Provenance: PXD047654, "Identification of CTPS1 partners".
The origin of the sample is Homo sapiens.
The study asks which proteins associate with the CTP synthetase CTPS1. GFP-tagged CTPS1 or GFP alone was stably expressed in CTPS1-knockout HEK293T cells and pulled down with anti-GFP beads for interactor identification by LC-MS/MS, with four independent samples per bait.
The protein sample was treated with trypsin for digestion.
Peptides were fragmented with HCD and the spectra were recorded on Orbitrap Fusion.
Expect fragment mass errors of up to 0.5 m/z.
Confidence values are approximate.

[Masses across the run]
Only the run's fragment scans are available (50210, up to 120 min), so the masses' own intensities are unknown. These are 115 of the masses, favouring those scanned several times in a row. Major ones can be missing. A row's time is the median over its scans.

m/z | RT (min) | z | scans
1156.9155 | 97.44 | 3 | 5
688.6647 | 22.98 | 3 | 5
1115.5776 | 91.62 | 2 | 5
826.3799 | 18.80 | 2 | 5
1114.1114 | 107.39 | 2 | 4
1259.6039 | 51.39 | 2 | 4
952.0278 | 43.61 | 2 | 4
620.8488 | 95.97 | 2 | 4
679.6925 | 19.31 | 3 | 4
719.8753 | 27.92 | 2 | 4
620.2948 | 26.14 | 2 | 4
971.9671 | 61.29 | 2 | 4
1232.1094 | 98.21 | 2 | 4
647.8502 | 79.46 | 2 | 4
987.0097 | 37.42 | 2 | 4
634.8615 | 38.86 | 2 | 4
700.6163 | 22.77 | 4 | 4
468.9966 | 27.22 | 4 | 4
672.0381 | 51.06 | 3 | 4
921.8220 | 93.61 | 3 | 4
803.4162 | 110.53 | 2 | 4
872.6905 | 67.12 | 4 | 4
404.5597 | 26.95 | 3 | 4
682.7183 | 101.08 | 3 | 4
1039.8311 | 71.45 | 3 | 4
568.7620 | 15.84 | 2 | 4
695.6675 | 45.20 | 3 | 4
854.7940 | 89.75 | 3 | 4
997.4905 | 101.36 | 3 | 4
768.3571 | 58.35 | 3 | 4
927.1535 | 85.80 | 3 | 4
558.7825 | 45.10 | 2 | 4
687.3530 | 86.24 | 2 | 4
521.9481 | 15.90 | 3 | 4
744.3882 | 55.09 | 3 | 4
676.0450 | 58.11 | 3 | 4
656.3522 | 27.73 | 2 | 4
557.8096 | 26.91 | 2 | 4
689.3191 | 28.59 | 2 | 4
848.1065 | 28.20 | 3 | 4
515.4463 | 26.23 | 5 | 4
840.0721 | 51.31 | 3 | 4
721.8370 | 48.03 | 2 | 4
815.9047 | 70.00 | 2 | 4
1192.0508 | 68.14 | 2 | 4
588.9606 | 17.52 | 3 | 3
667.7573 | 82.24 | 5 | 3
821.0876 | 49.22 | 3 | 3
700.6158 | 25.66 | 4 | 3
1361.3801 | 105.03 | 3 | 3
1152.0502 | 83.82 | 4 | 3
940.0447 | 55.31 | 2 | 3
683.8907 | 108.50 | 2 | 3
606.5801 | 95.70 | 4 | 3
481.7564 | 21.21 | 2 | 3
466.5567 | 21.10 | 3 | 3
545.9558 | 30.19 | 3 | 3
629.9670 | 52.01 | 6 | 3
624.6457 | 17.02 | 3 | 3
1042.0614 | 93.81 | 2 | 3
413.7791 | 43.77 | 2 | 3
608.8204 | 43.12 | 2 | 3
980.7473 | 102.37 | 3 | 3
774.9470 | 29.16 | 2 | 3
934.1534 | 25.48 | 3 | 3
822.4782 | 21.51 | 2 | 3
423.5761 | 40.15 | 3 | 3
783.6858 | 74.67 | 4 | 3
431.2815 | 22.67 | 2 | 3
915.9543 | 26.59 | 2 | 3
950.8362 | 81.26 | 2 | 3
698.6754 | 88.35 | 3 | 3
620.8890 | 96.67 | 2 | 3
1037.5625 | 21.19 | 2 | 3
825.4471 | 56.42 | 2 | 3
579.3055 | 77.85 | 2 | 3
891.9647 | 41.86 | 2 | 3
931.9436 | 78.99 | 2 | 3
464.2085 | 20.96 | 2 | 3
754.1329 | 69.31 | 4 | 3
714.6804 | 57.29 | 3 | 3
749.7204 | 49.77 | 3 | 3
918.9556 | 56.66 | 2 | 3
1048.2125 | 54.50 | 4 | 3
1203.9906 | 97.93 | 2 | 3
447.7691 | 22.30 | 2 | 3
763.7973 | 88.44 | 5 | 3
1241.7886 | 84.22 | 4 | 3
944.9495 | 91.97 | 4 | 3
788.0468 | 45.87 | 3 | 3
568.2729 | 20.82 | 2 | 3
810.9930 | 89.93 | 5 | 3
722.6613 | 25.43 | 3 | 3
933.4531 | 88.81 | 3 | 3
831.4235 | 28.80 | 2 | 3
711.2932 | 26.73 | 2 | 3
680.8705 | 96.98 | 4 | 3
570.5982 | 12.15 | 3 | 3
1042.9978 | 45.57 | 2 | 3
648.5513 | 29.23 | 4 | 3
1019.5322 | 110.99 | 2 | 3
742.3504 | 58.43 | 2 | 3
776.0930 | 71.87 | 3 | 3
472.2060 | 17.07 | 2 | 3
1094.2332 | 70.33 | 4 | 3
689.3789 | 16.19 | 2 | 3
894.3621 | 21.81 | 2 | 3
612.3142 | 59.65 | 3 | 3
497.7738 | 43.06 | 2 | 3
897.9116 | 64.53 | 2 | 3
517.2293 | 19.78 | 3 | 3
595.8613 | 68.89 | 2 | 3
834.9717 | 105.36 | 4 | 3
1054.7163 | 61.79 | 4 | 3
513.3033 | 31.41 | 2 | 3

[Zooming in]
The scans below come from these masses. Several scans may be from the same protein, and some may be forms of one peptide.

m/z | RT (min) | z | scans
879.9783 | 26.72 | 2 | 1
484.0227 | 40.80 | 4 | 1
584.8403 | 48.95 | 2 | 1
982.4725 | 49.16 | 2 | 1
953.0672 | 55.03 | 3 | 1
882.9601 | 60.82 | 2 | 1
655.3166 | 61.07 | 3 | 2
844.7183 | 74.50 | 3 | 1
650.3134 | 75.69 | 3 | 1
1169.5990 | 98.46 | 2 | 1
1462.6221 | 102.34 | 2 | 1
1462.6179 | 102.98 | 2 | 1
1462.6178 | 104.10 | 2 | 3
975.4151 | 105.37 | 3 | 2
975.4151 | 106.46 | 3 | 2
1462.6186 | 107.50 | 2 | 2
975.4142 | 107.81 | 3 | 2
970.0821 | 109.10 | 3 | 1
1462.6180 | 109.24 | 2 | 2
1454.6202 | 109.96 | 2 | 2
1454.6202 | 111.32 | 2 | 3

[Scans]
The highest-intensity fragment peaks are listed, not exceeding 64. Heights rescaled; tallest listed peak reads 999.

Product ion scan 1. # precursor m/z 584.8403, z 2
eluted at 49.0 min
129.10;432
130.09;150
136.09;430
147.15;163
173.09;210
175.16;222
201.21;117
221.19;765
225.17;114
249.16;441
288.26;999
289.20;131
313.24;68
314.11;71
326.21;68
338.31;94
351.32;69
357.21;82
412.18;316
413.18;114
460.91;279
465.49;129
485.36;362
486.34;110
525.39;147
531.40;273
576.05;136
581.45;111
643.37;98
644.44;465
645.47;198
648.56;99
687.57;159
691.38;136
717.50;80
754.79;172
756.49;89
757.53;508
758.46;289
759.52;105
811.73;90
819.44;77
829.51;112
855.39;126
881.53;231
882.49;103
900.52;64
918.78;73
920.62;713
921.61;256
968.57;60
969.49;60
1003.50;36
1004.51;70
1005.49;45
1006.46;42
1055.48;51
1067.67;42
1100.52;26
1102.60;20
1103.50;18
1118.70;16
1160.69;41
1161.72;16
Sequences that fit:
* TFYLIKDIR, probability 99%
Ion assignments:
| m/z | ion |
|---|---|
| 175.16 | y1 |
| 288.26 | y2 |
| 531.40 | y4 |
| 644.44 | y5 |
| 757.53 | y6 |
| 920.62 | y7 |
| 460.91 | y7^2 |
| 1067.67 | y8 |
| 249.16 | b2 |
| 412.18 | b3 |
| 525.39 | b4 |
| 881.53 | b7 |
| 221.19 | a2 |
| 576.05 | parent-H2O^2 |
| 136.09 | Y immonium |
| 413.18 | b3+i |
| 645.47 | y5+i |
| 758.46 | y6+i |
| 882.49 | b7+i |
| 921.61 | y7+i |

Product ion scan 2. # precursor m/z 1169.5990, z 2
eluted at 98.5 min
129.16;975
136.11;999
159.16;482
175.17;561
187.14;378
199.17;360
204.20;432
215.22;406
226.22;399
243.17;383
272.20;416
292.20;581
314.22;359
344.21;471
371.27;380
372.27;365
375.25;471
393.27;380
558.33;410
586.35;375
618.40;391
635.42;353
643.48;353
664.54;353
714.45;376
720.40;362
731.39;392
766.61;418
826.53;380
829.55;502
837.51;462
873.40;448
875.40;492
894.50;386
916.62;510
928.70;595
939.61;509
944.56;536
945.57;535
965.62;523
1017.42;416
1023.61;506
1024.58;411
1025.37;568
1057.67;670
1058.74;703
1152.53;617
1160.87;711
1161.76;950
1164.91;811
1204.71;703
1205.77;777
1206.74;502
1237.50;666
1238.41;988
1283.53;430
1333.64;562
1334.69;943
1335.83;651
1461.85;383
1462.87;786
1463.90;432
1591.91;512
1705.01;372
Sequences that fit:
* YQTLELEKEFLFNMYLTR, probability 99%
Ion assignments:
| m/z | ion |
|---|---|
| 175.17 | y1 |
| 944.56 | y7 |
| 1057.67 | y8 |
| 1204.71 | y9 |
| 1333.64 | y10 |
| 1461.85 | y11 |
| 292.20 | b2 |
| 393.27 | b3 |
| 635.42 | b5 |
| 375.25 | b3-H2O |
| 731.39 | b6-NH3 or y11^2 |
| 1160.87 | parent-H2O^2 |

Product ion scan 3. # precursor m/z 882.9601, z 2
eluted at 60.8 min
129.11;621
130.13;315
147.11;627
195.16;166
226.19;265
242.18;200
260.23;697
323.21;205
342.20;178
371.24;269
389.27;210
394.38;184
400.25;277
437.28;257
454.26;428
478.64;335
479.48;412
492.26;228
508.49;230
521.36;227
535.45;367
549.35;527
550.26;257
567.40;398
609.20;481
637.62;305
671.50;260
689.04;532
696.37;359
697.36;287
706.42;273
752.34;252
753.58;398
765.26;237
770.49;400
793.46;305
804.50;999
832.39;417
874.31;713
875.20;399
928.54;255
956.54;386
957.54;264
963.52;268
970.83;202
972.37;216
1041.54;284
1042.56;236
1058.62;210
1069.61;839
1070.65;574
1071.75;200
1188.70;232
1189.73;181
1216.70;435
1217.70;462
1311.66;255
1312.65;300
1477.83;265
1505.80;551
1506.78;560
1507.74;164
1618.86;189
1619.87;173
Sequences that fit:
* SPLRPQNYLFGCELK, probability 99%
Ion assignments:
| m/z | ion |
|---|---|
| 147.11 | y1 |
| 260.23 | y2 |
| 389.27 | y3 |
| 492.26 | y4 |
| 549.35 | y5 |
| 696.37 | y6 |
| 972.37 | y8 |
| 1311.66 | y11 |
| 454.26 | b4 |
| 793.46 | b7 |
| 956.54 | b8 |
| 1069.61 | b9 |
| 535.45 | b9^2 |
| 1216.70 | b10 |
| 637.62 | b11^2 |
| 689.04 | b12^2 |
| 1505.80 | b13 |
| 753.58 | b13^2 |
| 1618.86 | b14 |
| 129.11 | y1-H2O |
| 242.18 | y2-H2O |
| 371.24 | y3-H2O |
| 437.28 | b4-NH3 |
| 928.54 | a8 |
| 1188.70 | a10 |
| 874.31 | parent-H2O^2 |
| 550.26 | y5+i |
| 957.54 | b8+i |
| 1070.65 | b9+i |
| 1506.78 | b13+i |
| 1619.87 | b14+i |

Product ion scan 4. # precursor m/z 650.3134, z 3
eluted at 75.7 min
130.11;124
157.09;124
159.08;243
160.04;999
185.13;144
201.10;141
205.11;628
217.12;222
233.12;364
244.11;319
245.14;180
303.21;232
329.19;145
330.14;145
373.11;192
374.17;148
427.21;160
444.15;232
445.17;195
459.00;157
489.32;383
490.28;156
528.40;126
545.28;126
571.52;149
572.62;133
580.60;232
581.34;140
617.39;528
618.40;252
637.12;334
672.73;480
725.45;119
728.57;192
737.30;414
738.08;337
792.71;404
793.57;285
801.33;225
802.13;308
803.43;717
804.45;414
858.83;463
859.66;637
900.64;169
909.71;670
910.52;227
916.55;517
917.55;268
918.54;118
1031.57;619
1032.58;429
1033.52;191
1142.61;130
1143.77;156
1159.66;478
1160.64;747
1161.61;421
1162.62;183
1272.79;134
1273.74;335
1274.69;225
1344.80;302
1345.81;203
Sequences that fit:
* MTDQEAIQ(+0.98)DLWQWRK, probability 60%
* MTDQEAIQDLWQ(+0.98)WRK, probability 30%
Positional isomers that this scan does not fully resolve.
Ion assignments for the first candidate:
| m/z | ion |
|---|---|
| 303.21 | y2 |
| 489.32 | y3 |
| 617.39 | y4 |
| 803.43 | y5 |
| 916.55 | y6 |
| 459.00 | y6^2 |
| 1031.57 | y7 |
| 1160.64 | y8 |
| 1273.74 | y9 |
| 1344.80 | y10 |
| 672.73 | y10^2 |
| 737.30 | y11^2 |
| 801.33 | y12^2 |
| 858.83 | y13^2 |
| 909.71 | y14^2 |
| 233.12 | b2 |
| 130.11 | y1-NH3 |
| 1142.61 | y8-H2O |
| 728.57 | y11-H2O^2 |
| 900.64 | y14-H2O^2 |
| 205.11 | a2 |
| 159.08 | W immonium |
| 490.28 | y3+i |
| 618.40 | y4+i |
| 804.45 | y5+i |
| 917.55 | y6+i |
| 1032.58 | y7+i |
| 1161.61 | y8+i |
| 1274.69 | y9+i |
| 1345.81 | y10+i |

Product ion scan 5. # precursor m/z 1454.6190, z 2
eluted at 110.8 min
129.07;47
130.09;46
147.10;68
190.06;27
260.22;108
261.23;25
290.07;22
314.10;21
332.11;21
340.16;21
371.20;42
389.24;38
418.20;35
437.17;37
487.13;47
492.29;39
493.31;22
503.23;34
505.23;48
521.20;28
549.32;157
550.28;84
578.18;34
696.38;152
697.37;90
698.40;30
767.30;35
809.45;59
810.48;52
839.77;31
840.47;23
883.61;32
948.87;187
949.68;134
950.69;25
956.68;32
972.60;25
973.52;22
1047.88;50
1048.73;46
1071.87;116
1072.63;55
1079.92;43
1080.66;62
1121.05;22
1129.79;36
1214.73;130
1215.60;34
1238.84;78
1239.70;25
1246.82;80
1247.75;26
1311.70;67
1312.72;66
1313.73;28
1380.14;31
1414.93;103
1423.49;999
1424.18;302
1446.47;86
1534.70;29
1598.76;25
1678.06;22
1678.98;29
Compared with scan 3, the neutral mass is about 1143.32 Da heavier. The peaks in common include that scan's y1, y2, y3, y4, y5, y6, y8 and y11.
Sequences that fit:
* (+42.01)-M(+15.99)EDSMDMDMSPLRPQNYLFGCELK, probability 60%
* (+42.01)-MEDSM(+15.99)DMDMSPLRPQNYLFGCELK, probability 30%
Positional isomers that this scan does not fully resolve.
Ion assignments for the first candidate:
| m/z | ion |
|---|---|
| 147.10 | y1 |
| 260.22 | y2 |
| 389.24 | y3 |
| 492.29 | y4 |
| 549.32 | y5 |
| 696.38 | y6 |
| 809.45 | y7 |
| 972.60 | y8 |
| 1214.73 | y10 |
| 1311.70 | y11 |
| 1678.06 | y14 |
| 948.87 | y16^2 |
| 1071.87 | y18^2 |
| 190.06 | b1 |
| 521.20 | b4 |
| 767.30 | b6 |
| 129.07 | y1-H2O |
| 371.20 | y3-H2O |
| 503.23 | b4-H2O |
| 1423.49 | b12-H2O |
| 1446.47 | parent-NH3^2 |
| 697.37 | y6+i |
| 1215.60 | y10+i |
| 1312.72 | y11+i |

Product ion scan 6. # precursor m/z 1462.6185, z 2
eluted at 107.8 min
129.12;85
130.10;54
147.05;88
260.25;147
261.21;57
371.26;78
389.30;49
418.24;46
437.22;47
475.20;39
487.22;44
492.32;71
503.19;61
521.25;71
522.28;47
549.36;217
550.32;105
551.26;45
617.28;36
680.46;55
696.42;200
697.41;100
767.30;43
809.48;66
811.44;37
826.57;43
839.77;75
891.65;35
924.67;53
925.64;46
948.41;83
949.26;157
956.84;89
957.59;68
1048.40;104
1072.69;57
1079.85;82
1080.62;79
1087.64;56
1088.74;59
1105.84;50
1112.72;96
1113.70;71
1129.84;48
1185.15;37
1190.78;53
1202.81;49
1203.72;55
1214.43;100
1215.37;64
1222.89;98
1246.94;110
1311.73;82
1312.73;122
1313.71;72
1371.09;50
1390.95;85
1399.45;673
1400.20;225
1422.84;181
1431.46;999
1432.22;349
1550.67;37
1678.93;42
Relative to scan 3, the neutral mass is about 1159.32 Da heavier. The peaks in common include scan 3's y1, y2, y3, y4, y5, y6 and y11.
Sequences that fit:
* (+42.01)-M(+15.99)EDSMDM(+15.99)DMSPLRPQNYLFGCELK, probability 60%
* (+42.01)-M(+15.99)EDSMDMDM(+15.99)SPLRPQNYLFGCELK, probability 20%
* (+42.01)-MEDSM(+15.99)DM(+15.99)DMSPLRPQNYLFGCELK, probability 10%
* (+42.01)-MEDSM(+15.99)DMDM(+15.99)SPLRPQNYLFGCELK, probability 5%
Positional isomers that this scan does not fully resolve.
Ion assignments for the first candidate:
| m/z | ion |
|---|---|
| 147.05 | y1 |
| 260.25 | y2 |
| 389.30 | y3 |
| 492.32 | y4 |
| 549.36 | y5 |
| 696.42 | y6 |
| 809.48 | y7 |
| 1311.73 | y11 |
| 948.41 | y16^2 |
| 1079.85 | y18^2 |
| 1202.81 | y20^2 |
| 521.25 | b4 |
| 767.30 | b6 |
| 129.12 | y1-H2O |
| 371.26 | y3-H2O |
| 475.20 | y4-NH3 |
| 503.19 | b4-H2O |
| 550.32 | y5+i |
| 697.41 | y6+i |

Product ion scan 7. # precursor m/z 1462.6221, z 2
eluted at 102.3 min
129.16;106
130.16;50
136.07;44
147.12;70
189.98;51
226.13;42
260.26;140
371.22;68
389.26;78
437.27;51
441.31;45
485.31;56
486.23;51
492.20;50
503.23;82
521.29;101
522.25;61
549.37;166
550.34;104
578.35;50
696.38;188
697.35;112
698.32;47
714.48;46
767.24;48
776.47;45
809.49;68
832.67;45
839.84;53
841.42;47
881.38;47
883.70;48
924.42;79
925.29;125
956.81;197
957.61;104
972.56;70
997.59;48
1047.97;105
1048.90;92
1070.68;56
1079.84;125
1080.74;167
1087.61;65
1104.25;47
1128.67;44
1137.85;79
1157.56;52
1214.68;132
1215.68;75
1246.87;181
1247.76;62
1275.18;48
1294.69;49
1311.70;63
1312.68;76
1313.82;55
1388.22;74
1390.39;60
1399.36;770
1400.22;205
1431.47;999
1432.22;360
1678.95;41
Compared with scan 3, this peptide measures about 1159.32 Da heavier. Shared peaks include scan 3's y1, y2, y3, y4, y5, y6, y8 and y11.
Sequences that fit:
* (+42.01)-M(+15.99)EDSMDMDM(+15.99)SPLRPQNYLFGCELK, probability 70%
* (+42.01)-M(+15.99)EDSMDM(+15.99)DMSPLRPQNYLFGCELK, probability 25%
Positional isomers that this scan does not fully resolve.
Ion assignments for the first candidate:
| m/z | ion |
|---|---|
| 147.12 | y1 |
| 260.26 | y2 |
| 389.26 | y3 |
| 492.20 | y4 |
| 549.37 | y5 |
| 696.38 | y6 |
| 809.49 | y7 |
| 972.56 | y8 |
| 1214.68 | y10 |
| 1311.70 | y11 |
| 956.81 | y16^2 |
| 1079.84 | y18^2 |
| 189.98 | b1 |
| 521.29 | b4 |
| 767.24 | b6 |
| 129.16 | y1-H2O |
| 371.22 | y3-H2O |
| 503.23 | b4-H2O |
| 136.07 | Y immonium |
| 697.35 | y6+i |
| 1215.68 | y10+i |

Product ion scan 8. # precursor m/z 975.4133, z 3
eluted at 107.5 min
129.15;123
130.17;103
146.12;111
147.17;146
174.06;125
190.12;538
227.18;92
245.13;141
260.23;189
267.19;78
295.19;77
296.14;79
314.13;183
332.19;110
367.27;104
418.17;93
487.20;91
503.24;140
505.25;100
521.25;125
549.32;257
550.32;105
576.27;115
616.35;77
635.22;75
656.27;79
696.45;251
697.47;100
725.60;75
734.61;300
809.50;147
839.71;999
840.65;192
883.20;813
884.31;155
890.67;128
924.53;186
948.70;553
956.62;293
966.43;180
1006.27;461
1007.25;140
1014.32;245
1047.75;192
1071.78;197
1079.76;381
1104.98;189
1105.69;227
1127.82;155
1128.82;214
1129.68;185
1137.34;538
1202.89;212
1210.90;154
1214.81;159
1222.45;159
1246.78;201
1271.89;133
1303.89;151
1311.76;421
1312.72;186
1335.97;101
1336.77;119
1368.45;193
Sequences that fit:
* (+42.01)-M(+15.99)EDSMDMDM(+15.99)SPLRPQNYLFGCELK, probability 25%
* (+42.01)-M(+15.99)EDSMDM(+15.99)DMSPLRPQNYLFGCELK, probability 20%
* (+42.01)-MEDSM(+15.99)DMDM(+15.99)SPLRPQNYLFGCELK, probability 20%
* (+42.01)-MEDSM(+15.99)DM(+15.99)DMSPLRPQNYLFGCELK, probability 15%
* none of these, probability 20%
Positional isomers that this scan does not fully resolve.
Ion assignments for the first candidate:
| m/z | ion |
|---|---|
| 147.17 | y1 |
| 260.23 | y2 |
| 549.32 | y5 |
| 696.45 | y6 |
| 809.50 | y7 |
| 1311.76 | y11 |
| 656.27 | y11^2 |
| 734.61 | y12^2 |
| 839.71 | y14^2 |
| 883.20 | y15^2 |
| 956.62 | y16^2 |
| 1014.32 | y17^2 |
| 1079.76 | y18^2 |
| 1137.34 | y19^2 |
| 1202.89 | y20^2 |
| 1303.89 | y22^2 |
| 1368.45 | y23^2 |
| 190.12 | b1 |
| 521.25 | b4 |
| 129.15 | y1-H2O |
| 725.60 | y12-H2O^2 |
| 503.24 | b4-H2O |
| 635.22 | b5-NH3 |
| 550.32 | y5+i |
| 697.47 | y6+i |
| 1312.72 | y11+i |

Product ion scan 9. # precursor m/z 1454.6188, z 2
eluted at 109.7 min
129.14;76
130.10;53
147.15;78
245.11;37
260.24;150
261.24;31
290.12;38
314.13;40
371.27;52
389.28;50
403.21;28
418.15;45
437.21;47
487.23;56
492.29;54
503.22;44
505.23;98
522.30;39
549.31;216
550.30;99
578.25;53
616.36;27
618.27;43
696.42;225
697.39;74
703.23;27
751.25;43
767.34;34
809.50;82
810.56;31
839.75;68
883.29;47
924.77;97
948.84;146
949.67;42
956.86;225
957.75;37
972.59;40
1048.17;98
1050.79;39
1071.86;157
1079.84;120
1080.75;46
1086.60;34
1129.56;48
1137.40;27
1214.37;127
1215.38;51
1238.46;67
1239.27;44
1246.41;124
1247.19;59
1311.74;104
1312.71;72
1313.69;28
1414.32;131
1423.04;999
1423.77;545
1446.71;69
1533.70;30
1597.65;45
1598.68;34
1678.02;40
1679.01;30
Compared with scan 3, this peptide measures about 1143.32 Da heavier. Recurring here: that scan's y1, y2, y3, y4, y5, y6, y8 and y11. Shifted by that mass: scan 3's b4 to 1597.65 (b13 here).
Sequences that fit:
* (+42.01)-MEDSMDMDM(+15.99)SPLRPQNYLFGCELK, probability 55%
* (+42.01)-MEDSMDM(+15.99)DMSPLRPQNYLFGCELK, probability 40%
Positional isomers that this scan does not fully resolve.
Ion assignments for the first candidate:
| m/z | ion |
|---|---|
| 147.15 | y1 |
| 260.24 | y2 |
| 389.28 | y3 |
| 492.29 | y4 |
| 549.31 | y5 |
| 696.42 | y6 |
| 809.50 | y7 |
| 972.59 | y8 |
| 1086.60 | y9 |
| 1311.74 | y11 |
| 1678.02 | y14 |
| 956.86 | y16^2 |
| 1079.84 | y18^2 |
| 1246.41 | y21^2 |
| 418.15 | b3 |
| 505.23 | b4 |
| 751.25 | b6 |
| 1597.65 | b13 |
| 129.14 | y1-H2O |
| 371.27 | y3-H2O |
| 487.23 | b4-H2O |
| 618.27 | b5-H2O |
| 1214.37 | b10-NH3 |
| 550.30 | y5+i |
| 697.39 | y6+i |
| 810.56 | y7+i |
| 1215.38 | b10-NH3+i |
| 1312.71 | y11+i |
| 1598.68 | b13+i |
| 1679.01 | y14+i |

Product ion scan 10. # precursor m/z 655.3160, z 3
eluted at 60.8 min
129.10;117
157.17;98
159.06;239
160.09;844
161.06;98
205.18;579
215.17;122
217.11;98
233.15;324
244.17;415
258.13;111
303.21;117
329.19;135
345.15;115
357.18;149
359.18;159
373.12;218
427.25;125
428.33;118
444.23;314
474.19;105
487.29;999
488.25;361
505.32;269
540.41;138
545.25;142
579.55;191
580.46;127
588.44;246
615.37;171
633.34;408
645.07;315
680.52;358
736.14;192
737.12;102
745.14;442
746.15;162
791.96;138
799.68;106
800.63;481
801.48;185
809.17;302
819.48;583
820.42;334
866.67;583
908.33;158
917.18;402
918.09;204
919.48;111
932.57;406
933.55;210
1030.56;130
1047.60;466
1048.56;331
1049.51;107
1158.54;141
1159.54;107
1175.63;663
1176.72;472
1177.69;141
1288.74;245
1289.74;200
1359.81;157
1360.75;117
Sequences that fit:
* MTDQEAIQDLWQW(+15.99)RK, probability 75%
* none of these, probability 25%
Ion assignments:
| m/z | ion |
|---|---|
| 303.21 | y2 |
| 505.32 | y3 |
| 633.34 | y4 |
| 819.48 | y5 |
| 932.57 | y6 |
| 1047.60 | y7 |
| 1175.63 | y8 |
| 588.44 | y8^2 |
| 1288.74 | y9 |
| 645.07 | y9^2 |
| 1359.81 | y10 |
| 680.52 | y10^2 |
| 745.14 | y11^2 |
| 809.17 | y12^2 |
| 866.67 | y13^2 |
| 917.18 | y14^2 |
| 233.15 | b2 |
| 129.10 | y1-H2O |
| 487.29 | y3-H2O |
| 615.37 | y4-H2O |
| 1030.56 | y7-NH3 |
| 579.55 | y8-H2O^2 |
| 736.14 | y11-H2O^2 |
| 215.17 | b2-H2O |
| 205.18 | a2 |
| 159.06 | W immonium |
| 488.25 | y3-H2O+i |
| 820.42 | y5+i |
| 933.55 | y6+i |
| 1048.56 | y7+i |
| 1176.72 | y8+i |
| 1289.74 | y9+i |
| 1360.75 | y10+i |

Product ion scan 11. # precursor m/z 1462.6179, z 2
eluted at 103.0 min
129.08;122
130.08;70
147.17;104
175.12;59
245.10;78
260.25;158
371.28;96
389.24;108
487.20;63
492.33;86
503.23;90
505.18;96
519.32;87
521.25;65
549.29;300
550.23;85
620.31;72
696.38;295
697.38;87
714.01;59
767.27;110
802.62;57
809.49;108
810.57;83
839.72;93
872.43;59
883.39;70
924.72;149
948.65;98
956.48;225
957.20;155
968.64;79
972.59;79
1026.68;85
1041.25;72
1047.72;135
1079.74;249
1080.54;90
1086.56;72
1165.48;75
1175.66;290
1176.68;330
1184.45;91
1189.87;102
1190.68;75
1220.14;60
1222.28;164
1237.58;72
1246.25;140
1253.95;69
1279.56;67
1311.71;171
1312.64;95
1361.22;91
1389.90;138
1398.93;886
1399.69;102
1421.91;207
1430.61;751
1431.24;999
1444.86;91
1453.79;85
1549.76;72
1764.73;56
Sequences that fit:
* (+42.01)-M(+15.99)EDSMDMDM(+15.99)SPLRPQNYLFGCELK, probability 50%
* (+42.01)-M(+15.99)EDSMDM(+15.99)DMSPLRPQNYLFGCELK, probability 25%
* (+42.01)-MEDSM(+15.99)DMDM(+15.99)SPLRPQNYLFGCELK, probability 15%
* (+42.01)-MEDSM(+15.99)DM(+15.99)DMSPLRPQNYLFGCELK, probability 5%
Positional isomers that this scan does not fully resolve.
Ion assignments for the first candidate:
| m/z | ion |
|---|---|
| 147.17 | y1 |
| 260.25 | y2 |
| 389.24 | y3 |
| 492.33 | y4 |
| 549.29 | y5 |
| 696.38 | y6 |
| 809.49 | y7 |
| 972.59 | y8 |
| 1086.56 | y9 |
| 1311.71 | y11 |
| 839.72 | y14^2 |
| 956.48 | y16^2 |
| 1079.74 | y18^2 |
| 1246.25 | y21^2 |
| 521.25 | b4 |
| 767.27 | b6 |
| 1389.90 | b23^2 |
| 129.08 | y1-H2O |
| 371.28 | y3-H2O |
| 503.23 | b4-H2O |
| 1453.79 | parent-H2O^2 |
| 550.23 | y5+i |
| 697.38 | y6+i |
| 1312.64 | y11+i |

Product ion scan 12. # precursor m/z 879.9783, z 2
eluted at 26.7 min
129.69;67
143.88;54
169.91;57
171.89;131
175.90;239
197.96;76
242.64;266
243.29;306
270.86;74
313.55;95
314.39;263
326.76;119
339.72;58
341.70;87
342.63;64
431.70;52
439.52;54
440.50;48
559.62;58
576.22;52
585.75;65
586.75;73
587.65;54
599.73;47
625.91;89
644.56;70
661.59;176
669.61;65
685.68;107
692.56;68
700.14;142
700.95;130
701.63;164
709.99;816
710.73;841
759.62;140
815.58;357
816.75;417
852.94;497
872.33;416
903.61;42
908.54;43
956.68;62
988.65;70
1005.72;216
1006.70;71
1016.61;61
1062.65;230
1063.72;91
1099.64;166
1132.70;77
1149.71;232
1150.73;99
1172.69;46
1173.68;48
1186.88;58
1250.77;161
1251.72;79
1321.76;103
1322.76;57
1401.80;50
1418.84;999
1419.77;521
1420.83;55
Sequences that fit:
* LGAVPATSGPTTFKQQR, probability 99%
Ion assignments:
| m/z | ion |
|---|---|
| 559.62 | y4 |
| 908.54 | y7 |
| 1005.72 | y8 |
| 1062.65 | y9 |
| 1149.71 | y10 |
| 1250.77 | y11 |
| 625.91 | y11^2 |
| 1321.76 | y12 |
| 661.59 | y12^2 |
| 1418.84 | y13 |
| 709.99 | y13^2 |
| 759.62 | y14^2 |
| 988.65 | y8-NH3 |
| 1132.70 | y10-NH3 |
| 1401.80 | y13-NH3 |
| 1172.69 | a13 |
| 1006.70 | y8+i |
| 1063.72 | y9+i |
| 1150.73 | y10+i |
| 1251.72 | y11+i |
| 1322.76 | y12+i |
| 1419.77 | y13+i |

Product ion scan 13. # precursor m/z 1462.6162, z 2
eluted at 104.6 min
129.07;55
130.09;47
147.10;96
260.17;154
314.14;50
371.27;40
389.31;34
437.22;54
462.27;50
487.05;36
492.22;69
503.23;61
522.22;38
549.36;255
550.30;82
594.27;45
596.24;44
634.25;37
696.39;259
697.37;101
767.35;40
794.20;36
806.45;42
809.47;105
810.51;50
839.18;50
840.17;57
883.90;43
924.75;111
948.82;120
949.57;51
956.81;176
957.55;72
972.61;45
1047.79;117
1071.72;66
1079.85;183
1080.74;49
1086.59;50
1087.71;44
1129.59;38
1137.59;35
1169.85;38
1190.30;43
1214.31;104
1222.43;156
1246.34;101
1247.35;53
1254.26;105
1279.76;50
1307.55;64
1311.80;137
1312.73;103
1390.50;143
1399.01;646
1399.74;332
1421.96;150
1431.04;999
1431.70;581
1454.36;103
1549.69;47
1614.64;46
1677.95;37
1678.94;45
Sequences that fit:
* (+42.01)-M(+15.99)EDSMDM(+15.99)DMSPLRPQNYLFGCELK, probability 40%
* (+42.01)-M(+15.99)EDSMDMDM(+15.99)SPLRPQNYLFGCELK, probability 35%
* (+42.01)-MEDSM(+15.99)DMDM(+15.99)SPLRPQNYLFGCELK, probability 10%
* (+42.01)-MEDSM(+15.99)DM(+15.99)DMSPLRPQNYLFGCELK, probability 10%
Positional isomers that this scan does not fully resolve.
Ion assignments for the first candidate:
| m/z | ion |
|---|---|
| 147.10 | y1 |
| 260.17 | y2 |
| 389.31 | y3 |
| 492.22 | y4 |
| 549.36 | y5 |
| 696.39 | y6 |
| 809.47 | y7 |
| 972.61 | y8 |
| 1086.59 | y9 |
| 1311.80 | y11 |
| 1677.95 | y14 |
| 948.82 | y16^2 |
| 1079.85 | y18^2 |
| 1246.34 | y21^2 |
| 767.35 | b6 |
| 129.07 | y1-H2O |
| 371.27 | y3-H2O |
| 503.23 | b4-H2O |
| 634.25 | b5-H2O |
| 550.30 | y5+i |
| 697.37 | y6+i |
| 810.51 | y7+i |
| 1087.71 | y9+i |
| 1312.73 | y11+i |
| 1678.94 | y14+i |

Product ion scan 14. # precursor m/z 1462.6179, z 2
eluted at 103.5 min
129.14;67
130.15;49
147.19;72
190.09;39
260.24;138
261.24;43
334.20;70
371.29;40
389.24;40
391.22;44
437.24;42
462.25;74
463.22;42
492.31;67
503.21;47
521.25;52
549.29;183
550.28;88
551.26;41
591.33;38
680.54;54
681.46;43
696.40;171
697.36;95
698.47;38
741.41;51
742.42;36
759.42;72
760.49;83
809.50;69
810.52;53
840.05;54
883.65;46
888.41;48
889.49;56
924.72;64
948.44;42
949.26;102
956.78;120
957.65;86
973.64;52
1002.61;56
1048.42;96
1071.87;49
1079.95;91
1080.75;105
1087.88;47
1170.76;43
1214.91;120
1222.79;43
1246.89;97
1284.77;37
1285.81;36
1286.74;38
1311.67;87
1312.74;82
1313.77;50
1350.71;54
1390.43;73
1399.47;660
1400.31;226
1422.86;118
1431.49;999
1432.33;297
Sequences that fit:
* (+42.01)-M(+15.99)EDSMDM(+15.99)DMSPLRPQNYLFGCELK, probability 40%
* (+42.01)-M(+15.99)EDSM(+15.99)DMDMSPLRPQNYLFGCELK, probability 35%
* (+42.01)-M(+15.99)EDSMDMDM(+15.99)SPLRPQNYLFGCELK, probability 25%
Positional isomers that this scan does not fully resolve.
Ion assignments for the first candidate:
| m/z | ion |
|---|---|
| 147.19 | y1 |
| 260.24 | y2 |
| 389.24 | y3 |
| 492.31 | y4 |
| 549.29 | y5 |
| 696.40 | y6 |
| 809.50 | y7 |
| 1311.67 | y11 |
| 948.44 | y16^2 |
| 1079.95 | y18^2 |
| 190.09 | b1 |
| 521.25 | b4 |
| 129.14 | y1-H2O |
| 371.29 | y3-H2O |
| 503.21 | b4-H2O |
| 550.28 | y5+i |
| 697.36 | y6+i |
| 1312.74 | y11+i |

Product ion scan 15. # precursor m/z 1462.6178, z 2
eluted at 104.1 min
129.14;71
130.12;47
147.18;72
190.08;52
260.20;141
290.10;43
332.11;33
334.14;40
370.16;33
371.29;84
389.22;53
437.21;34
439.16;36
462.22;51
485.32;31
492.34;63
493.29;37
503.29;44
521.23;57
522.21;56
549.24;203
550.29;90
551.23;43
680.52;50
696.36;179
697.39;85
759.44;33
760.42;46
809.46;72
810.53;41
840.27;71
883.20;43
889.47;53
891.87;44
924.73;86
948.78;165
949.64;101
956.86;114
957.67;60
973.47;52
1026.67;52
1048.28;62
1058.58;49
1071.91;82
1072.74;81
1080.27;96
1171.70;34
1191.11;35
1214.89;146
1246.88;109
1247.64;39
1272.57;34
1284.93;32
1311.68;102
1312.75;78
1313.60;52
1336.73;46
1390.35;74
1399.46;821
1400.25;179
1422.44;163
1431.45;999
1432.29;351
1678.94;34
Compared with scan 3, the neutral mass is about 1159.32 Da heavier. Shared peaks include that scan's y1, y2, y3, y4, y5, y6 and y11.
Sequences that fit:
* (+42.01)-M(+15.99)EDSM(+15.99)DMDMSPLRPQNYLFGCELK, probability 55%
* (+42.01)-M(+15.99)EDSMDM(+15.99)DMSPLRPQNYLFGCELK, probability 35%
* (+42.01)-M(+15.99)EDSMDMDM(+15.99)SPLRPQNYLFGCELK, probability 10%
Positional isomers that this scan does not fully resolve.
Ion assignments for the first candidate:
| m/z | ion |
|---|---|
| 147.18 | y1 |
| 260.20 | y2 |
| 389.22 | y3 |
| 492.34 | y4 |
| 549.24 | y5 |
| 696.36 | y6 |
| 809.46 | y7 |
| 1311.68 | y11 |
| 883.20 | y15^2 |
| 948.78 | y16^2 |
| 1071.91 | y18^2 |
| 190.08 | b1 |
| 521.23 | b4 |
| 129.14 | y1-H2O |
| 371.29 | y3-H2O |
| 503.29 | b4-H2O |
| 550.29 | y5+i |
| 697.39 | y6+i |
| 810.53 | y7+i |
| 1312.75 | y11+i |

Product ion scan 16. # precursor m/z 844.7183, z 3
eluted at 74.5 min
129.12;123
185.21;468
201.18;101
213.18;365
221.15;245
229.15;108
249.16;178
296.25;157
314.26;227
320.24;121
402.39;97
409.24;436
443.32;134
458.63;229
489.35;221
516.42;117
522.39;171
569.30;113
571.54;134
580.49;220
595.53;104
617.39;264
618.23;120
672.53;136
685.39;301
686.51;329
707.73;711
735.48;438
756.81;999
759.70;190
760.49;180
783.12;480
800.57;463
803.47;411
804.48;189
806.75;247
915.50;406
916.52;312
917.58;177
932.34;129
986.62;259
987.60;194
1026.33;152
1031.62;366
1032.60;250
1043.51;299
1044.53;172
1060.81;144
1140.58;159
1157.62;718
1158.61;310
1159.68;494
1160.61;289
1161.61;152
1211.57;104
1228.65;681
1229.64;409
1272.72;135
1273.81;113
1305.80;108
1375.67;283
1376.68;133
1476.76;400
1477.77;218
Sequences that fit:
* NC(+47.98)FRM(+15.99)TDQEAIQDLWQWRK, probability 85%
* none of these, probability 15%
Ion assignments:
| m/z | ion |
|---|---|
| 489.35 | y3 |
| 617.39 | y4 |
| 803.47 | y5 |
| 402.39 | y5^2 |
| 916.52 | y6 |
| 1031.62 | y7 |
| 516.42 | y7^2 |
| 1159.68 | y8 |
| 580.49 | y8^2 |
| 1272.72 | y9 |
| 672.53 | y10^2 |
| 1060.81 | y16^2 |
| 707.73 | y16^3 |
| 756.81 | y17^3 |
| 806.75 | y18^3 |
| 569.30 | b4 |
| 409.24 | b6^2 |
| 932.34 | b7 |
| 595.53 | b9^2 |
| 129.12 | y1-H2O |
| 618.23 | y4+i |
| 804.48 | y5+i |
| 917.58 | y6+i |
| 1032.60 | y7+i |
| 1160.61 | y8+i |
| 1273.81 | y9+i |

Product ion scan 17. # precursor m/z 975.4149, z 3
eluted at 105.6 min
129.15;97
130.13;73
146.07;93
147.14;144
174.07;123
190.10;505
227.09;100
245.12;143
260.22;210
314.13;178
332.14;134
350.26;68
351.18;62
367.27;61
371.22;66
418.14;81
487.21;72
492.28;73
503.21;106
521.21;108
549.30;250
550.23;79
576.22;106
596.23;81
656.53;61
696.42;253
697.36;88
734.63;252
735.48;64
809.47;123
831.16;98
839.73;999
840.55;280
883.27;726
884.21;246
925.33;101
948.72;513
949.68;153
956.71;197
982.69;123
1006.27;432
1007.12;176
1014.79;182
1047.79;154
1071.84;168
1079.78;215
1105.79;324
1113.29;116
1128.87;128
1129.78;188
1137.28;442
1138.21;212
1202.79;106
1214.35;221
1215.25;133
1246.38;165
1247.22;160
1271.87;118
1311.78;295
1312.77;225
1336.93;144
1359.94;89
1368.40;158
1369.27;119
Sequences that fit:
* (+42.01)-M(+15.99)EDSM(+15.99)DMDMSPLRPQNYLFGCELK, probability 40%
* (+42.01)-M(+15.99)EDSMDM(+15.99)DMSPLRPQNYLFGCELK, probability 35%
* (+42.01)-M(+15.99)EDSMDMDM(+15.99)SPLRPQNYLFGCELK, probability 15%
* (+42.01)-MEDSM(+15.99)DM(+15.99)DMSPLRPQNYLFGCELK, probability 5%
Positional isomers that this scan does not fully resolve.
Ion assignments for the first candidate:
| m/z | ion |
|---|---|
| 147.14 | y1 |
| 260.22 | y2 |
| 492.28 | y4 |
| 549.30 | y5 |
| 696.42 | y6 |
| 809.47 | y7 |
| 487.21 | y8^2 |
| 1311.78 | y11 |
| 656.53 | y11^2 |
| 734.63 | y12^2 |
| 839.73 | y14^2 |
| 883.27 | y15^2 |
| 948.72 | y16^2 |
| 1006.27 | y17^2 |
| 1071.84 | y18^2 |
| 1202.79 | y20^2 |
| 1246.38 | y21^2 |
| 1368.40 | y23^2 |
| 190.10 | b1 |
| 521.21 | b4 |
| 129.15 | y1-H2O |
| 371.22 | y3-H2O |
| 503.21 | b4-H2O |
| 550.23 | y5+i |
| 697.36 | y6+i |
| 1312.77 | y11+i |

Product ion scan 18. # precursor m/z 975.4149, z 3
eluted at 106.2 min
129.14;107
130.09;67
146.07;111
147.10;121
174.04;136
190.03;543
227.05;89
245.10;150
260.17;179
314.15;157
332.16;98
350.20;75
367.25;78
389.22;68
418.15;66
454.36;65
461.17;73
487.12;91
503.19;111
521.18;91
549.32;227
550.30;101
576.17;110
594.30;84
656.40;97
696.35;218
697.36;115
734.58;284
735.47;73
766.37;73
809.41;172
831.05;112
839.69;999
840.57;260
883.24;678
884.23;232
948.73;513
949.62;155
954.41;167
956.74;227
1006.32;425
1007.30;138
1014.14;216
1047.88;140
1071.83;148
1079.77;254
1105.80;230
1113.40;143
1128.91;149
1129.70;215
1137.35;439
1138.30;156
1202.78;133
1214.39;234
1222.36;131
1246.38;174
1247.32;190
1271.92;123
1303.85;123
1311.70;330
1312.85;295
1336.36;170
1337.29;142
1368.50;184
Sequences that fit:
* (+42.01)-M(+15.99)EDSM(+15.99)DMDMSPLRPQNYLFGCELK, probability 35%
* (+42.01)-M(+15.99)EDSMDMDM(+15.99)SPLRPQNYLFGCELK, probability 30%
* (+42.01)-M(+15.99)EDSMDM(+15.99)DMSPLRPQNYLFGCELK, probability 25%
Positional isomers that this scan does not fully resolve.
Ion assignments for the first candidate:
| m/z | ion |
|---|---|
| 147.10 | y1 |
| 260.17 | y2 |
| 389.22 | y3 |
| 549.32 | y5 |
| 696.35 | y6 |
| 809.41 | y7 |
| 1311.70 | y11 |
| 656.40 | y11^2 |
| 734.58 | y12^2 |
| 839.69 | y14^2 |
| 883.24 | y15^2 |
| 948.73 | y16^2 |
| 1006.32 | y17^2 |
| 1071.83 | y18^2 |
| 1128.91 | y19^2 |
| 1202.78 | y20^2 |
| 1246.38 | y21^2 |
| 1303.85 | y22^2 |
| 1368.50 | y23^2 |
| 190.03 | b1 |
| 521.18 | b4 |
| 1247.32 | b10 |
| 129.14 | y1-H2O |
| 954.41 | y8-H2O |
| 503.19 | b4-H2O |
| 550.30 | y5+i |
| 697.36 | y6+i |
| 1312.85 | y11+i |

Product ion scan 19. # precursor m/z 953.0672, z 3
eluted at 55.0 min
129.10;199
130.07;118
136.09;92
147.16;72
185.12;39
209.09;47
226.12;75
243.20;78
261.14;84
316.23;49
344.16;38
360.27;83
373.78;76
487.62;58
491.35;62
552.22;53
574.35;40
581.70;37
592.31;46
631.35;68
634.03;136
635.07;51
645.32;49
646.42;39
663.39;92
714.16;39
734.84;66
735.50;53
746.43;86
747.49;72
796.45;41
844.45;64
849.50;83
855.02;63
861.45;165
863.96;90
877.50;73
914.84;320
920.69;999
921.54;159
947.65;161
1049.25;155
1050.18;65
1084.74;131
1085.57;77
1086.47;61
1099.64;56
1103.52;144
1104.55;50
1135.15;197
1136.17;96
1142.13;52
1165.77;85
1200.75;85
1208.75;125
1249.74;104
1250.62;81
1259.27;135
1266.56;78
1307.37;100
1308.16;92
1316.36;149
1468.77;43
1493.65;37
Sequences that fit: not identified

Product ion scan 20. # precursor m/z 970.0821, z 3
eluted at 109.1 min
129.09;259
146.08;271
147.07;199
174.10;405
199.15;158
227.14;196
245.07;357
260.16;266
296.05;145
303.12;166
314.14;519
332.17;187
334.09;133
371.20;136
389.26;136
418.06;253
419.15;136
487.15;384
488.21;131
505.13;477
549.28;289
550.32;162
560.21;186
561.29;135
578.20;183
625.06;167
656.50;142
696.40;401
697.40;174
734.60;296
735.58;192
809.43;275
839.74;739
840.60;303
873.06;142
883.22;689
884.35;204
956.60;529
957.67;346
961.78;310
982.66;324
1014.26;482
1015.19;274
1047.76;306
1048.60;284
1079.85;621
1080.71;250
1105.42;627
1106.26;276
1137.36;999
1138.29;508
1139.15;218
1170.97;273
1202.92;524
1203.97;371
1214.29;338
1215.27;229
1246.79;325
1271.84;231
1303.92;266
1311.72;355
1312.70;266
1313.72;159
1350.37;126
Relative to scan 3, this peptide measures about 1143.32 Da heavier. The peaks in common include that scan's y2, y3, y5, y6 and y11.
Sequences that fit:
* (+42.01)-MEDSMDMDM(+15.99)SPLRPQNYLFGCELK, probability 95%
Ion assignments:
| m/z | ion |
|---|---|
| 260.16 | y2 |
| 389.26 | y3 |
| 549.28 | y5 |
| 696.40 | y6 |
| 809.43 | y7 |
| 1311.72 | y11 |
| 656.50 | y11^2 |
| 734.60 | y12^2 |
| 839.74 | y14^2 |
| 560.21 | y14^3 |
| 883.22 | y15^2 |
| 956.60 | y16^2 |
| 1014.26 | y17^2 |
| 1079.85 | y18^2 |
| 1137.36 | y19^2 |
| 1202.92 | y20^2 |
| 1303.92 | y22^2 |
| 174.10 | b1 |
| 303.12 | b2 |
| 418.06 | b3 |
| 505.13 | b4 |
| 129.09 | y1-H2O |
| 371.20 | y3-H2O |
| 146.08 | a1 |
| 697.40 | y6+i |
| 1312.70 | y11+i |

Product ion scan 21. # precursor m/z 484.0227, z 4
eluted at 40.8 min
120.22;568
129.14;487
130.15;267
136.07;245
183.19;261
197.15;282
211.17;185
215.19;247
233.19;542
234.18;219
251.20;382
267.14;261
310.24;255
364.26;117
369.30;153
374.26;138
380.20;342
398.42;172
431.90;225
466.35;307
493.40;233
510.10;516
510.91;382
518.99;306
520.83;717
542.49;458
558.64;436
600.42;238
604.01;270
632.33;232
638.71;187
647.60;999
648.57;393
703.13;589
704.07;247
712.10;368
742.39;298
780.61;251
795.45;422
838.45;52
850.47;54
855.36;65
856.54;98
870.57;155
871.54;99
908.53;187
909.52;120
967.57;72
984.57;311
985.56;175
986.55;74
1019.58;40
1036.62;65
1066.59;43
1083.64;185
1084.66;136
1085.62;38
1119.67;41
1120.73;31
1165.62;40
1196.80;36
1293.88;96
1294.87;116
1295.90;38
Sequences that fit:
* FLLHEPIVNKFREYK, probability 99%
Ion assignments:
| m/z | ion |
|---|---|
| 310.24 | y2 |
| 742.39 | y5 |
| 870.57 | y6 |
| 984.57 | y7 |
| 1083.64 | y8 |
| 542.49 | y8^2 |
| 1196.80 | y9 |
| 1293.88 | y10 |
| 647.60 | y10^2 |
| 712.10 | y11^2 |
| 780.61 | y12^2 |
| 520.83 | y12^3 |
| 558.64 | y13^3 |
| 374.26 | b3 |
| 369.30 | b6^2 |
| 850.47 | b7 |
| 129.14 | y1-H2O |
| 967.57 | y7-NH3 |
| 1066.59 | y8-NH3 |
| 466.35 | b8-H2O^2 |
| 233.19 | a2 |
| 120.22 | F immonium |
| 136.07 | Y immonium |
| 871.54 | y6+i |
| 985.56 | y7+i |
| 1084.66 | y8+i |

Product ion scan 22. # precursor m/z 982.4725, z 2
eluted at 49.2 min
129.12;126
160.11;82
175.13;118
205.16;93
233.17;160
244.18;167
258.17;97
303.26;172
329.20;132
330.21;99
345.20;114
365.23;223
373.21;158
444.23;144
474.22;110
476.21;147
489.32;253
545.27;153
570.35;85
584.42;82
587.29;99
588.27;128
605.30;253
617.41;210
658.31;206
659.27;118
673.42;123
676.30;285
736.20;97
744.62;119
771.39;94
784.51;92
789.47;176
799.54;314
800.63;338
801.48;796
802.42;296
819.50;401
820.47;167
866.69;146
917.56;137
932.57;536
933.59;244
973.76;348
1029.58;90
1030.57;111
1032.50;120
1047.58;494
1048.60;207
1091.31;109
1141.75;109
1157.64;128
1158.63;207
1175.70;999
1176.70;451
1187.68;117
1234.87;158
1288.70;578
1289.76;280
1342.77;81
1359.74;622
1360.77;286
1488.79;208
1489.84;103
Sequences that fit:
* MTDQEAIQDLW(+15.99)QWRK, probability 90%
Ion assignments:
| m/z | ion |
|---|---|
| 303.26 | y2 |
| 489.32 | y3 |
| 617.41 | y4 |
| 819.50 | y5 |
| 932.57 | y6 |
| 1047.58 | y7 |
| 1175.70 | y8 |
| 1288.70 | y9 |
| 1359.74 | y10 |
| 1488.79 | y11 |
| 866.69 | y13^2 |
| 233.17 | b2 |
| 476.21 | b4 |
| 605.30 | b5 |
| 676.30 | b6 |
| 789.47 | b7 |
| 1032.50 | b9 |
| 129.12 | y1-H2O |
| 801.48 | y5-H2O |
| 1029.58 | y7-H2O |
| 1030.57 | y7-NH3 |
| 1157.64 | y8-H2O |
| 1158.63 | y8-NH3 |
| 1342.77 | y10-NH3 |
| 587.29 | b5-H2O |
| 588.27 | b5-NH3 |
| 658.31 | b6-H2O |
| 771.39 | b7-H2O |
| 205.16 | a2 |
| 973.76 | parent-H2O^2 |
| 820.47 | y5+i |
| 933.59 | y6+i |
| 1048.60 | y7+i |
| 1176.70 | y8+i |
| 1289.76 | y9+i |
| 1360.77 | y10+i |
| 1489.84 | y11+i |

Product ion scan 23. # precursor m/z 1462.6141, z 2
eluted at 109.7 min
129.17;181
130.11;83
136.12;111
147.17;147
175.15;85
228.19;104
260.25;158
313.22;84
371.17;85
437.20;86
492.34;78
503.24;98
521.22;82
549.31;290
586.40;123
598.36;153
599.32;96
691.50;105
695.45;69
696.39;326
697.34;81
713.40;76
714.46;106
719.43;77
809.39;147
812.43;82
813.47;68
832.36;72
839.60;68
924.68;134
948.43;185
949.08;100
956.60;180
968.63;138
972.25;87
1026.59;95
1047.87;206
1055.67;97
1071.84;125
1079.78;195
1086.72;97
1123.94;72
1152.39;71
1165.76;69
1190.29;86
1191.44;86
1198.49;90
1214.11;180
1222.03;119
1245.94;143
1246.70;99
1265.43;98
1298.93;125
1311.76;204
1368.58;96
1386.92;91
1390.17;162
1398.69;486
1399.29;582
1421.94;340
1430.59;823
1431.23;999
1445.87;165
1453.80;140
Sequences that fit:
* (+42.01)-M(+15.99)EDSMDM(+15.99)DMSPLRPQNYLFGCELK, probability 40%
* (+42.01)-M(+15.99)EDSM(+15.99)DMDMSPLRPQNYLFGCELK, probability 30%
* (+42.01)-M(+15.99)EDSMDMDM(+15.99)SPLRPQNYLFGCELK, probability 25%
Positional isomers that this scan does not fully resolve.
Ion assignments for the first candidate:
| m/z | ion |
|---|---|
| 147.17 | y1 |
| 260.25 | y2 |
| 492.34 | y4 |
| 549.31 | y5 |
| 696.39 | y6 |
| 809.39 | y7 |
| 1086.72 | y9 |
| 1311.76 | y11 |
| 839.60 | y14^2 |
| 948.43 | y16^2 |
| 1079.78 | y18^2 |
| 521.22 | b4 |
| 129.17 | y1-H2O |
| 503.24 | b4-H2O |
| 1453.80 | parent-H2O^2 |
| 136.12 | Y immonium |
| 697.34 | y6+i |

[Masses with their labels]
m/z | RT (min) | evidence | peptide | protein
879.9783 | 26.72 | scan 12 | LGAVPATSGPTTFKQQR | ZNF512
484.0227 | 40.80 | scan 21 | FLLHEPIVNKFREYK | PES1
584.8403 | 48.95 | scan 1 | TFYLIKDIR | PES1
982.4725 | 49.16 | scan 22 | MTDQEAIQDLW(+15.99)QWRK | NPM1
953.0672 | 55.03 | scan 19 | unlabelled | -
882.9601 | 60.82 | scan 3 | SPLRPQNYLFGCELK | NPM1
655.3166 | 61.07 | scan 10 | MTDQEAIQDLWQW(+15.99)RK (uncertain) | NPM1, if the peptide is right
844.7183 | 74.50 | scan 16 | NC(+47.98)FRM(+15.99)TDQEAIQDLWQWRK | NPM1
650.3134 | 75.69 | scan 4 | MTDQEAIQ(+0.98)DLWQWRK (site uncertain) | NPM1
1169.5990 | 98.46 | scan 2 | YQTLELEKEFLFNMYLTR | HOXB9 (or a close relative)
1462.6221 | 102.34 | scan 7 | (+42.01)-M(+15.99)EDSMDMDM(+15.99)SPLRPQNYLFGCELK (site uncertain) | NPM1
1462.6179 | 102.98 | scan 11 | (+42.01)-M(+15.99)EDSMDMDM(+15.99)SPLRPQNYLFGCELK (site uncertain) | NPM1
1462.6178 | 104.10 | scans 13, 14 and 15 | (+42.01)-M(+15.99)EDSM(+15.99)DMDMSPLRPQNYLFGCELK (site uncertain) | NPM1
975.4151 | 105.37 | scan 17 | (+42.01)-M(+15.99)EDSM(+15.99)DMDMSPLRPQNYLFGCELK (site uncertain) | NPM1
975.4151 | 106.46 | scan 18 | (+42.01)-M(+15.99)EDSM(+15.99)DMDMSPLRPQNYLFGCELK (site uncertain) | NPM1
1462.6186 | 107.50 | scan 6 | (+42.01)-M(+15.99)EDSMDM(+15.99)DMSPLRPQNYLFGCELK (site uncertain) | NPM1
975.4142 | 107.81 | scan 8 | (+42.01)-M(+15.99)EDSMDMDM(+15.99)SPLRPQNYLFGCELK (site uncertain) | NPM1
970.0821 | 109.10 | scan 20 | (+42.01)-MEDSMDMDM(+15.99)SPLRPQNYLFGCELK | NPM1
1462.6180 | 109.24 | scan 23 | (+42.01)-M(+15.99)EDSMDM(+15.99)DMSPLRPQNYLFGCELK (site uncertain) | NPM1
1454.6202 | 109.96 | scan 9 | (+42.01)-MEDSMDMDM(+15.99)SPLRPQNYLFGCELK (site uncertain) | NPM1
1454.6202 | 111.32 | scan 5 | (+42.01)-M(+15.99)EDSMDMDMSPLRPQNYLFGCELK (site uncertain) | NPM1

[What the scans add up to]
- Scans 1 and 21: 2 peptides of Pescadillo homolog (PES1, O00541). These scans cover residues 63-86 of its 588 residues.
- Scans 3, 4, 5, 6, 7, 8, 9, 11, 13, 14, 15, 16, 17, 18, 20, 22 and 23: 4 peptides of Nucleophosmin (NPM1, P06748). These scans cover residues 1-24 and 274-292 of its 294 residues. Scan 10 may belong here too.